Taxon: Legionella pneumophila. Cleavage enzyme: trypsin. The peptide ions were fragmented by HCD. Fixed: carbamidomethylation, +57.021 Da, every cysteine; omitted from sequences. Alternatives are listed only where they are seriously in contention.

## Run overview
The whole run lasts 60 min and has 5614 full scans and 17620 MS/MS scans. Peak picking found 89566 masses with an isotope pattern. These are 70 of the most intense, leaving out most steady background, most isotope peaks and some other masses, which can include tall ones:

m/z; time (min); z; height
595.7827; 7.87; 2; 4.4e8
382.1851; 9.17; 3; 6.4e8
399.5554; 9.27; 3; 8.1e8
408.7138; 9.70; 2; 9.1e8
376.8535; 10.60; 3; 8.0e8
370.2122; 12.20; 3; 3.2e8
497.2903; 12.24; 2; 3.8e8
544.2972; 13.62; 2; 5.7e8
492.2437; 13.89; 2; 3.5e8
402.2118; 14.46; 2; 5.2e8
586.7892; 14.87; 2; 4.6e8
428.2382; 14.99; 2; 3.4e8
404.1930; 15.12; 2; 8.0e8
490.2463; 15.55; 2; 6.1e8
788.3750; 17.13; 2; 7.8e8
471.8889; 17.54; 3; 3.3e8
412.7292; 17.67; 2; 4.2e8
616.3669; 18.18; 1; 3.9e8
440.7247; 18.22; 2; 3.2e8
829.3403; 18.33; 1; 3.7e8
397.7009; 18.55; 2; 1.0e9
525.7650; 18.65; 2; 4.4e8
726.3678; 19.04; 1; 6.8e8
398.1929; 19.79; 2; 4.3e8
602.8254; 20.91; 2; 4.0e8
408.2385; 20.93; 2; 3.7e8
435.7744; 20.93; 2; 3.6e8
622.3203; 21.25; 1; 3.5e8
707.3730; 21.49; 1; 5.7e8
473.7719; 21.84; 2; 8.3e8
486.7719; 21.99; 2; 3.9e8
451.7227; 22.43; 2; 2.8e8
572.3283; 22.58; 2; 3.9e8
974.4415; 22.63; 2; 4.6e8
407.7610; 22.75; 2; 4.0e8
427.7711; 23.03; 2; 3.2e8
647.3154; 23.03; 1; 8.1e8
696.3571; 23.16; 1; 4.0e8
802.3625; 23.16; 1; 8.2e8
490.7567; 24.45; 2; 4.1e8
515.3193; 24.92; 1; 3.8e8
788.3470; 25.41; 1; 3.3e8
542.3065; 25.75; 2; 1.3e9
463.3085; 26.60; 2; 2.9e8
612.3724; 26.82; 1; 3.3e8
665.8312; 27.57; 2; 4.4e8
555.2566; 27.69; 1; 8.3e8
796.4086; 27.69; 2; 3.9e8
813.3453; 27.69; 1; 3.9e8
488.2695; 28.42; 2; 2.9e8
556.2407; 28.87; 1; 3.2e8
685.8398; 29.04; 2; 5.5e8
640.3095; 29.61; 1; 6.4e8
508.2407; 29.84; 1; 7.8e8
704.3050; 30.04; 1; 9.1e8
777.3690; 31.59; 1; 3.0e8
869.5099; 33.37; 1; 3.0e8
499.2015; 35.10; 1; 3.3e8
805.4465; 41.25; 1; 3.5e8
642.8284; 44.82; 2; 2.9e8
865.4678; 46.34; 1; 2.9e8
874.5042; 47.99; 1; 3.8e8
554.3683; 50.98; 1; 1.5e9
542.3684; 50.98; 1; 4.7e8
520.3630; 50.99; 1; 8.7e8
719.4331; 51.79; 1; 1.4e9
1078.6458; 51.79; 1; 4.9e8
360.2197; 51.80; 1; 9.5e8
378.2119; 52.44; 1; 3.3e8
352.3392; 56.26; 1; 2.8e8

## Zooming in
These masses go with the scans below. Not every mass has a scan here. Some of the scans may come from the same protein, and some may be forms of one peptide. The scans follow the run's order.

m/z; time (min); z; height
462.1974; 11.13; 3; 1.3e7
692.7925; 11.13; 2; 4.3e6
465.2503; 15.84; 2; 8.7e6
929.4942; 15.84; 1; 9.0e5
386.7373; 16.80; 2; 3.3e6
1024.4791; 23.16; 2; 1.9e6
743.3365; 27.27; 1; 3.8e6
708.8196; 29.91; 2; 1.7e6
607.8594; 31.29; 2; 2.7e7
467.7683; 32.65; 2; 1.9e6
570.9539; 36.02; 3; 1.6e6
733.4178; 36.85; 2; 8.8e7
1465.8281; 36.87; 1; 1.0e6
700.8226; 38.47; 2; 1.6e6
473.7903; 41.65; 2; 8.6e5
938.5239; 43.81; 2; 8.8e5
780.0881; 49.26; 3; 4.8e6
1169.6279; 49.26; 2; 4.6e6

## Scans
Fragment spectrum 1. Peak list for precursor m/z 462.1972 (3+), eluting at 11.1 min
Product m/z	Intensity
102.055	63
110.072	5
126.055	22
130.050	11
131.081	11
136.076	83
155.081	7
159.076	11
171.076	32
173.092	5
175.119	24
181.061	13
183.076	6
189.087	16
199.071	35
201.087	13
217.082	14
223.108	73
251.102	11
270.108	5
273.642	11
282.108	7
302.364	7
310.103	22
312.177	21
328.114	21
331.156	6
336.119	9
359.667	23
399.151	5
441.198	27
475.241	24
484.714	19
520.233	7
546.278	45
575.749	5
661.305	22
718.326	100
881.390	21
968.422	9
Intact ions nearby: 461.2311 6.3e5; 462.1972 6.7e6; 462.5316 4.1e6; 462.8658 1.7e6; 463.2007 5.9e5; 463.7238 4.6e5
Peptide call: ESEASYGDAYHR - high, 99%
Protein: SdeD (lpg2509, Q5ZSK8)
Fragment matches: y1 at 175.119; y2 at 312.177; y3 at 475.241; y4 at 546.278; y4^2 at 273.642; y5 at 661.305; y5^2 at 331.156; y6 at 718.326; y6^2 at 359.667; y7 at 881.390; y7^2 at 441.198; y8 at 968.422; y8^2 at 484.714; y9^2 at 520.233; b2 at 217.082; y10-H2O^2 at 575.749; b2-H2O at 199.071; b3-H2O at 328.114; b4-H2O at 399.151; a1 at 102.055; a2 at 189.087; int AS-CO at 131.081; int AS at 159.076; int EA-CO at 173.092; int EA-H2O at 183.076; int EA at 201.087; int SY-CO at 223.108; int SY at 251.102; int YGD at 336.119; imm. H at 110.072; imm. Y at 136.076

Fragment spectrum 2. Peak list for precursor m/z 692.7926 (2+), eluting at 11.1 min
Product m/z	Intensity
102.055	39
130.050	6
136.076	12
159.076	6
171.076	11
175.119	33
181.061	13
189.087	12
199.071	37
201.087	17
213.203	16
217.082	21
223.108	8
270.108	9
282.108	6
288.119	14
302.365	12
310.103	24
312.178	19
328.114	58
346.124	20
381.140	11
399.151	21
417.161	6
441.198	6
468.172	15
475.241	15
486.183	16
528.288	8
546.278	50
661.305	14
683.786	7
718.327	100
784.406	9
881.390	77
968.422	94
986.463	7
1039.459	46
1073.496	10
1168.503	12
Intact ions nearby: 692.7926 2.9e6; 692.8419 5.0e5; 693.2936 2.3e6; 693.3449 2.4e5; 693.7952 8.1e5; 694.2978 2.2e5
Same neutral mass as scan 1, at another charge and at about the same time. The peaks in common include scan 1's y2, y3, y4, y5, y6, y7, y7^2 and y8.
Peptide call: ESEASYGDAYHR - high, 99%
Protein: SdeD (lpg2509, Q5ZSK8)
Fragment matches: y1 at 175.119; y2 at 312.178; y3 at 475.241; y4 at 546.278; y5 at 661.305; y6 at 718.327; y7 at 881.390; y7^2 at 441.198; y8 at 968.422; y9 at 1039.459; y10 at 1168.503; b2 at 217.082; b3 at 346.124; b4 at 417.161; b2-H2O at 199.071; b3-H2O at 328.114; b4-H2O at 399.151; b5-H2O at 486.183; a1 at 102.055; a2 at 189.087; precursor-H2O^2 at 683.786; int AS at 159.076; int EA at 201.087; int SEA-H2O at 270.108; int SEA at 288.119; imm. Y at 136.076

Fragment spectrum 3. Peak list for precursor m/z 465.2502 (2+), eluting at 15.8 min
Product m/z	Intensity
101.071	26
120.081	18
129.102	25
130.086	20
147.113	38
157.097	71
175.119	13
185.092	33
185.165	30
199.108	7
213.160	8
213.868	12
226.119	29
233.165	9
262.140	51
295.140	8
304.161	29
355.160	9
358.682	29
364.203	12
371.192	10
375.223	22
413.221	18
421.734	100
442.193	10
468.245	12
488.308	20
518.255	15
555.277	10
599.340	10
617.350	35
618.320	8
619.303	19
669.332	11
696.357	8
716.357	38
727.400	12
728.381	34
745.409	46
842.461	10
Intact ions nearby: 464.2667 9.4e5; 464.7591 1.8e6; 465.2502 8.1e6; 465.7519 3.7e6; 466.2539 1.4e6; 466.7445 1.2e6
Peptide call: SPQELIDK - high, 99%
Protein: Cytochrome c-type biogenesis protein (ccmH, Q8RPN6)
Fragment matches: y1 at 147.113; y2 at 262.140; y3 at 375.223; y4 at 488.308; y5 at 617.350; y6 at 745.409; y7 at 842.461; y7^2 at 421.734; b2 at 185.092; b4 at 442.193; b5 at 555.277; y1-H2O at 129.102; y1-NH3 at 130.086; y5-H2O at 599.340; y6-H2O at 727.400; y6-NH3 at 728.381; y6-H2O^2 at 364.203; y7-NH3^2 at 413.221; b3-H2O at 295.140; a2 at 157.097; int PQ at 226.119; int PQE at 355.160; int QEL at 371.192; int PQEL at 468.245; int PQELID at 696.357; imm. Q at 101.071

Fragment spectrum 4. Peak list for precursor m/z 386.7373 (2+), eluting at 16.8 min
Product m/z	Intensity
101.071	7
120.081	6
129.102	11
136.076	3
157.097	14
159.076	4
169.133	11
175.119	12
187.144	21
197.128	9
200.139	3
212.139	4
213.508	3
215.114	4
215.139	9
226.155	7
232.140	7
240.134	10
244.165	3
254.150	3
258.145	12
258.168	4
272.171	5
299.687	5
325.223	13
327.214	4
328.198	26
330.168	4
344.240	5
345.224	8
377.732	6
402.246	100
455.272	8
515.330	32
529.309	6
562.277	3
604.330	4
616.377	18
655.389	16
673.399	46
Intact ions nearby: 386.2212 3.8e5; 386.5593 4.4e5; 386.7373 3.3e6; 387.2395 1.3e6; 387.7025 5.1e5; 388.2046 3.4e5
Peptide call: VGTIGIGR - high, 99%
Protein: Large ribosomal subunit assembly factor BipA (typA, A0A130GGP1)
Fragment matches: y1 at 175.119; y2 at 232.140; y3 at 345.224; y4 at 402.246; y5 at 515.330; y5^2 at 258.168; y6 at 616.377; y7 at 673.399; b2 at 157.097; b3 at 258.145; y2-NH3 at 215.114; y3-H2O at 327.214; y3-NH3 at 328.198; y6-H2O^2 at 299.687; y7-H2O at 655.389; b3-H2O at 240.134; a2 at 129.102; precursor-H2O^2 at 377.732; int GT at 159.076; int TI-CO at 187.144; int TI-H2O at 197.128; int TI at 215.139

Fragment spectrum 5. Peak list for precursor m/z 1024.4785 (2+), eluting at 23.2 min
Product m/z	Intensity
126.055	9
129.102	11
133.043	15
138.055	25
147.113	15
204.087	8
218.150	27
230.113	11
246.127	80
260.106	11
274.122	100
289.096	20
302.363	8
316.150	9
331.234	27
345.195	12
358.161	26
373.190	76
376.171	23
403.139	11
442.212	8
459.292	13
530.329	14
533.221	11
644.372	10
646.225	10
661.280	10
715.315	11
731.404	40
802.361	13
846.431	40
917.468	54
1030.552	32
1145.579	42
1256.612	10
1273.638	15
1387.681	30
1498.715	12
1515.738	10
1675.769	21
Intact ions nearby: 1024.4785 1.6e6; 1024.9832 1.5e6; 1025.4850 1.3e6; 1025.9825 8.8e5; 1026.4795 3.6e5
Peptide call: CLVCQNQDLADSNAQLAK - high, 99%
Protein: Cytochrome c-type biogenesis protein (ccmH, Q8RPN6)
Fragment matches: y1 at 147.113; y2 at 218.150; y3 at 331.234; y4 at 459.292; y5 at 530.329; y6 at 644.372; y7 at 731.404; y8 at 846.431; y9 at 917.468; y10 at 1030.552; y11 at 1145.579; y12 at 1273.638; y13 at 1387.681; y14 at 1515.738; y15 at 1675.769; b2 at 274.122; b3 at 373.190; b4 at 533.221; b5 at 661.280; y1-H2O at 129.102; y12-NH3 at 1256.612; y14-NH3 at 1498.715; a1 at 133.043; a2 at 246.127; a3 at 345.195; int VC at 260.106; int CQ at 289.096; int CQN at 403.139

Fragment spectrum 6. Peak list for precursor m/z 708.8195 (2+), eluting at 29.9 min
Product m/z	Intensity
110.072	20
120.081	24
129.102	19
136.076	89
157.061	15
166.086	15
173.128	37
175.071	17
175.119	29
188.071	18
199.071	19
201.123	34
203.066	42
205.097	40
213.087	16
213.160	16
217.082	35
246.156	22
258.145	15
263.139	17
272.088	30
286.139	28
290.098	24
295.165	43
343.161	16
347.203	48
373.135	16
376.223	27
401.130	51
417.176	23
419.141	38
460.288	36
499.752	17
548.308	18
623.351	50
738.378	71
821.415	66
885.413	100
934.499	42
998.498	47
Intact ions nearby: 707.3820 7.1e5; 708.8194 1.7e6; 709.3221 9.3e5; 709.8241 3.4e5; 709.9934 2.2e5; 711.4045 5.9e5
Peptide call: SDSEIM[+15.9949]DYLTAR - high, 99%
Protein: Cytochrome c-type biogenesis protein (ccmH, Q8RPN6)
Fragment matches: y1 at 175.119; y2 at 246.156; y3 at 347.203; y4 at 460.288; y5 at 623.351; y6 at 738.378; y7 at 885.413; y8 at 998.498; y8^2 at 499.752; b2 at 203.066; b3 at 290.098; b4 at 419.141; y7-CH4SO at 821.415; y8-CH4SO at 934.499; b3-H2O at 272.088; b4-H2O at 401.130; a2 at 175.071; int SE-H2O at 199.071; int SE at 217.082; imm. Y at 136.076

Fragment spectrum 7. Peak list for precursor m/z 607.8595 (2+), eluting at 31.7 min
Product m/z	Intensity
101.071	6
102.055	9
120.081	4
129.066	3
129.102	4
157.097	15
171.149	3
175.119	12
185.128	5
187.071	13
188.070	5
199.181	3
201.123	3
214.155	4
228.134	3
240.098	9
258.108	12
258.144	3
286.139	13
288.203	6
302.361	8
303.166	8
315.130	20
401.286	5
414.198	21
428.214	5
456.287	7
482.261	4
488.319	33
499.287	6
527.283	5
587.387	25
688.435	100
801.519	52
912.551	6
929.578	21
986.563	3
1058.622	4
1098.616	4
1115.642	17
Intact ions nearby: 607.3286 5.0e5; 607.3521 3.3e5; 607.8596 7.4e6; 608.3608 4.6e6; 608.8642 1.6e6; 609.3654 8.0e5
Peptide call: VGEQITVSILR - low, 50%; VGEQITVSIIR - low, 50%
Leucine and isoleucine cannot be told apart here.
Protein: Trypsin-like peptidase domain-containing protein (JBK99_10065, A0A2S8CCL6)
Fragment matches (top candidate): y1 at 175.119; y2 at 288.203; y3 at 401.286; y4 at 488.319; y5 at 587.387; y6 at 688.435; y7 at 801.519; y8 at 929.578; y9 at 1058.622; y10 at 1115.642; b2 at 157.097; b3 at 286.139; b4 at 414.198; b5 at 527.283; y8-NH3 at 912.551; y8-H2O^2 at 456.287; y10-NH3 at 1098.616; a2 at 129.102; a3 at 258.144; a5 at 499.287; int GE at 187.071; int TV at 201.123; int EQ-H2O at 240.098; int EQ at 258.108; int GEQ at 315.130; int GEQI at 428.214; imm. Q at 101.071; imm. E at 102.055

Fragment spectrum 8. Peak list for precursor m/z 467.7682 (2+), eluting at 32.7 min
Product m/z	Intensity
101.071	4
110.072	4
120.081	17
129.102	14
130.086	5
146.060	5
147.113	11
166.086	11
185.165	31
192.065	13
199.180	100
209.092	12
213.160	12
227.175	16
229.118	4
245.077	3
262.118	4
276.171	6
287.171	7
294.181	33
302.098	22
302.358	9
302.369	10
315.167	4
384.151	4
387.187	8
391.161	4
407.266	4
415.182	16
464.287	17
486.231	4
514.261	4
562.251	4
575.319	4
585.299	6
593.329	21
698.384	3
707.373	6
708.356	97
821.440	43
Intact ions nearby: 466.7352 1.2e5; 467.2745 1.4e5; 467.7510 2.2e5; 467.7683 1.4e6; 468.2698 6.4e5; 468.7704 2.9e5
Peptide call: LLDEGLFK - high, 99%
Protein: Ubiquinone/menaquinone biosynthesis C-methyltransferase UbiE (ubiE, Q5ZRH9)
Fragment matches: y1 at 147.113; y2 at 294.181; y3 at 407.266; y4 at 464.287; y5 at 593.329; y6 at 708.356; y7 at 821.440; b2 at 227.175; y1-H2O at 129.102; y1-NH3 at 130.086; y2-H2O at 276.171; y5-H2O at 575.319; a2 at 199.180; int LD at 229.118; int DE at 245.077; int DEG at 302.098; int LDEG at 415.182; imm. F at 120.081

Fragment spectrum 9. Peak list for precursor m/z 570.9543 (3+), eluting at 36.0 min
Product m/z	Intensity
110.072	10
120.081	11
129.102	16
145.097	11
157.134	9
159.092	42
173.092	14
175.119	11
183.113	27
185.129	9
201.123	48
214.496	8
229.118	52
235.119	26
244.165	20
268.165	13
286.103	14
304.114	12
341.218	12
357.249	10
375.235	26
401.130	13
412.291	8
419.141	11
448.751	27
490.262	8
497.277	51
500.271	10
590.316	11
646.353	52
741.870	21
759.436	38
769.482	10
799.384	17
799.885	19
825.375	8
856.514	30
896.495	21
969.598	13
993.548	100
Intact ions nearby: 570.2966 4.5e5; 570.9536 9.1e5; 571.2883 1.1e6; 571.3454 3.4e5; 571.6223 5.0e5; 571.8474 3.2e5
Peptide call: IDSSEWPHLGVDLSR - high, 99%
Protein: SdeD (lpg2509, Q5ZSK8)
Fragment matches: y1 at 175.119; y3 at 375.235; y4 at 490.262; y6 at 646.353; y7 at 759.436; y8 at 896.495; y8^2 at 448.751; y9 at 993.548; y9^2 at 497.277; y10^2 at 590.316; y13^2 at 741.870; y14^2 at 799.384; b2 at 229.118; a2 at 201.123; int PH at 235.119; int SSE-H2O at 286.103; int SSE at 304.114; int DSSE at 419.141; imm. H at 110.072; imm. W at 159.092; y14^2 13C at 799.885

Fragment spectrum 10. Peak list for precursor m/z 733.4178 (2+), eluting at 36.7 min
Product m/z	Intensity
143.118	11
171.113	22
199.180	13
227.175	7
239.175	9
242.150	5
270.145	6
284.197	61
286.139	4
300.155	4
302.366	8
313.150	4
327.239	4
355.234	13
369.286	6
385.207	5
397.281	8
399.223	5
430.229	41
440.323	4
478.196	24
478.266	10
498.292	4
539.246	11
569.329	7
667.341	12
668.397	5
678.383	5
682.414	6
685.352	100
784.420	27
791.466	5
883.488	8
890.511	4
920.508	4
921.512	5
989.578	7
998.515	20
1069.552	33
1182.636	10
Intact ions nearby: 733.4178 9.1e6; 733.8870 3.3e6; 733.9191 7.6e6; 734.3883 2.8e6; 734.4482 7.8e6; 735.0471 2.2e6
Peptide call: GILIADVVPGTPADK - high, 99%
Protein: Trypsin-like peptidase domain-containing protein (JBK99_10065, A0A2S8CCL6)
Fragment matches: y4 at 430.229; y7 at 685.352; y8 at 784.420; y9 at 883.488; y10 at 998.515; y11 at 1069.552; y12 at 1182.636; b2 at 171.113; b3 at 284.197; b4 at 397.281; b7 at 682.414; y7-H2O at 667.341; a2 at 143.118; a4 at 369.286; int IL-CO at 199.180; int IL at 227.175; int TPA at 270.145; int ADV at 286.139; int IAD at 300.155; int ADVV at 385.207; int IADV at 399.223; int PGTPAD at 539.246

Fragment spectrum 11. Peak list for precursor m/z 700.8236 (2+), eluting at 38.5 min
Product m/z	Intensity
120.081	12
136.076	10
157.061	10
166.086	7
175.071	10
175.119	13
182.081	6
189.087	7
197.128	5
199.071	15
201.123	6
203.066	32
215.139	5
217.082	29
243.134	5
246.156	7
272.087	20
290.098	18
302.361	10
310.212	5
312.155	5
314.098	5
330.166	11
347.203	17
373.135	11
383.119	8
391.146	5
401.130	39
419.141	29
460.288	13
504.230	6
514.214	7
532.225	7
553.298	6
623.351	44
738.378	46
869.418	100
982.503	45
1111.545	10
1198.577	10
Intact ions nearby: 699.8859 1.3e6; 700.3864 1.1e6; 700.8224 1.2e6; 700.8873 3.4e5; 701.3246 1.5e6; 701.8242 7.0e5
Against scan 6, the neutral mass is about 15.99 Da lighter. The peaks in common include scan 6's b3, b4, y1, y2, y3, y4, y5 and y6. Shifted by that mass: scan 6's y7 to 869.418, y8 to 982.503.
Peptide call: SDSEIMDYLTAR - high, 99%
Protein: Cytochrome c-type biogenesis protein (ccmH, Q8RPN6)
Fragment matches: y1 at 175.119; y2 at 246.156; y3 at 347.203; y4 at 460.288; y5 at 623.351; y6 at 738.378; y7 at 869.418; y8 at 982.503; y9 at 1111.545; y10 at 1198.577; b2 at 203.066; b3 at 290.098; b4 at 419.141; b5 at 532.225; b3-H2O at 272.087; b4-H2O at 401.130; b5-H2O at 514.214; a2 at 175.071; a4 at 391.146; a5 at 504.230; int SE-CO at 189.087; int LT-H2O at 197.128; int SE-H2O at 199.071; int LT at 215.139; int SE at 217.082; int EI at 243.134; int SEI-H2O at 312.155; int SEI at 330.166; imm. Y at 136.076

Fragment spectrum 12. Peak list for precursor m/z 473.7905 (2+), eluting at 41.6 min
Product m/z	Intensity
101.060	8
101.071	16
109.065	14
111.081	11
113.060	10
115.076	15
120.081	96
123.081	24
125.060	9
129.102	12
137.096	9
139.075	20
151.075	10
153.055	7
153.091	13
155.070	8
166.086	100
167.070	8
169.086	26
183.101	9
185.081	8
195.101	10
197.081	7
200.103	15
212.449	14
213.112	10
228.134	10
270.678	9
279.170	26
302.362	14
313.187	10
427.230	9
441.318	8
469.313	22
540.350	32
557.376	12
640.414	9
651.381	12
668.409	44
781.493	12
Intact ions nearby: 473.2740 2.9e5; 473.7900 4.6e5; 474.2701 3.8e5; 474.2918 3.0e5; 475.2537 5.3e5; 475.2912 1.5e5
Peptide call: KINIAQLF - fairly high, 85%; KLNIAQLF - very low, 10%
Leucine and isoleucine cannot be told apart here.
Protein: SdeD (lpg2509, Q5ZSK8)
Fragment matches (top candidate): y1 at 166.086; y2 at 279.170; b4 at 469.313; b5 at 540.350; b5^2 at 270.678; b6 at 668.409; b7 at 781.493; b6-NH3 at 651.381; a4 at 441.318; a6 at 640.414; int AQ at 200.103; int IN at 228.134; int IAQ at 313.187; int NIAQ at 427.230; imm. Q at 101.071; imm. F at 120.081

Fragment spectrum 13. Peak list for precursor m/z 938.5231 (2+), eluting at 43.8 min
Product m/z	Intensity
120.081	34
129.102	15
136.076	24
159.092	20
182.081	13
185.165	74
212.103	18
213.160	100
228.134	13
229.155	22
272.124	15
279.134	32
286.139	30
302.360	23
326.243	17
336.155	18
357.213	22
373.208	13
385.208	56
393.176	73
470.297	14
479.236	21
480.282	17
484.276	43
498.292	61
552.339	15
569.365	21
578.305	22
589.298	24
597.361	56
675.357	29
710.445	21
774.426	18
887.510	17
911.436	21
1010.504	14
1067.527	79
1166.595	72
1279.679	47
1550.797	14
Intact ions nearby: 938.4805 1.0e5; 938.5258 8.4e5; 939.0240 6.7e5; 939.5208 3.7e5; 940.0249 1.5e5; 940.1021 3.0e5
Peptide call: IVLGDVIVGVNAHPVPNY - high, 99%
Protein: Trypsin-like peptidase domain-containing protein (JBK99_10065, A0A2S8CCL6)
Fragment matches: y1 at 182.081; y3 at 393.176; y5 at 589.298; y8 at 911.436; y9 at 1010.504; y10 at 1067.527; y11 at 1166.595; y12 at 1279.679; y15 at 1550.797; b2 at 213.160; b3 at 326.243; b5 at 498.292; b6 at 597.361; b7 at 710.445; b5-H2O at 480.282; a2 at 185.165; a5 at 470.297; a6 at 569.365; int PN at 212.103; int GDV at 272.124; int LGD at 286.139; int VLGD at 385.208; imm. Y at 136.076

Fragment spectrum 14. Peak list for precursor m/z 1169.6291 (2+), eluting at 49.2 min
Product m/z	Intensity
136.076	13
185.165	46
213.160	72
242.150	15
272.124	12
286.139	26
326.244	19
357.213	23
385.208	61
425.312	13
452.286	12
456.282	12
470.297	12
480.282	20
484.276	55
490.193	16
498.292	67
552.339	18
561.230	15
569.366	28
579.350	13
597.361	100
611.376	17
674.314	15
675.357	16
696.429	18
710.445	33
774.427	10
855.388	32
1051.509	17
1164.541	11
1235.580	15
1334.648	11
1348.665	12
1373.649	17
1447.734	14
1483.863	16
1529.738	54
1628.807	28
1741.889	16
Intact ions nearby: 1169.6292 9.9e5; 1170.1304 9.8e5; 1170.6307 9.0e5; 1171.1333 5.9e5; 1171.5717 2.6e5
Compared with scan 13, this peptide measures about 462.21 Da heavier. The peaks in common include that scan's b2, b3, b5, b6 and b7. Shifted by that mass: scan 13's y3 to 855.388 (y7 here), y5 to 1051.509 (y9 here), y8 to 1373.649 (y12 here), y10 to 1529.738 (y14 here), y11 to 1628.807 (y15 here).
Peptide call: IVLGDVIVGVNAHPVPNYDALY - fairly high, 90%
Protein: Trypsin-like peptidase domain-containing protein (JBK99_10065, A0A2S8CCL6)
Fragment matches: y7 at 855.388; y9 at 1051.509; y12 at 1373.649; y14 at 1529.738; y15 at 1628.807; y16 at 1741.889; b2 at 213.160; b3 at 326.244; b5 at 498.292; b6 at 597.361; b7 at 710.445; b15 at 1483.863; b5-H2O at 480.282; b6-H2O at 579.350; a2 at 185.165; a5 at 470.297; a6 at 569.366; int GDV at 272.124; int LGD at 286.139; int VLGD at 385.208; int PNYD at 490.193; int PNYDA at 561.230; int PNYDAL at 674.314; imm. Y at 136.076

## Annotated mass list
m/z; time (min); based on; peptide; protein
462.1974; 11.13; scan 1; ESEASYGDAYHR; SdeD (Q5ZSK8)
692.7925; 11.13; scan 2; ESEASYGDAYHR; SdeD (Q5ZSK8)
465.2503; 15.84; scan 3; SPQELIDK; ccmH
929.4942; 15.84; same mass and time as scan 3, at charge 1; SPQELIDK; ccmH
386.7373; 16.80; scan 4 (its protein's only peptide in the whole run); VGTIGIGR; typA (rests on one peptide)
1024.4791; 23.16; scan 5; CLVCQNQDLADSNAQLAK; ccmH
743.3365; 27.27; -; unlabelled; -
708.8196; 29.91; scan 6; SDSEIM[+15.9949]DYLTAR; ccmH
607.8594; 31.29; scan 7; VGEQITVSILR (I or L uncertain); Trypsin-like peptidase domain-containing protein (A0A2S8CCL6)
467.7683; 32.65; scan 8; LLDEGLFK; ubiE
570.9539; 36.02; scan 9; IDSSEWPHLGVDLSR; SdeD (Q5ZSK8)
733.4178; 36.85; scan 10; GILIADVVPGTPADK; Trypsin-like peptidase domain-containing protein (A0A2S8CCL6)
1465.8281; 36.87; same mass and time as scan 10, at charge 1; GILIADVVPGTPADK; Trypsin-like peptidase domain-containing protein (A0A2S8CCL6)
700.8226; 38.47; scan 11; SDSEIMDYLTAR; ccmH
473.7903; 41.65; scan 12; KINIAQLF; SdeD (Q5ZSK8)
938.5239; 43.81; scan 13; IVLGDVIVGVNAHPVPNY; Trypsin-like peptidase domain-containing protein (A0A2S8CCL6)
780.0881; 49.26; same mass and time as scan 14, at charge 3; IVLGDVIVGVNAHPVPNYDALY; Trypsin-like peptidase domain-containing protein (A0A2S8CCL6)
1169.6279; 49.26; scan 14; IVLGDVIVGVNAHPVPNYDALY; Trypsin-like peptidase domain-containing protein (A0A2S8CCL6)

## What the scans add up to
- Scans 1, 2, 9 and 12: 3 peptides of SdeD (lpg2509, Q5ZSK8). These scans cover residues 126-133, 139-150 and 262-276 of its 397 residues.
- Scans 3, 5, 6 and 11: 3 peptides of Cytochrome c-type biogenesis protein (ccmH, Q8RPN6). These scans cover residues 46-63, 78-89 and 210-217 of its 360 residues.
- Scans 7, 10, 13 and 14: 4 peptides of Trypsin-like peptidase domain-containing protein (JBK99_10065, A0A2S8CCL6). These scans cover residues 279-293, 307-328 and 336-346 of its 363 residues.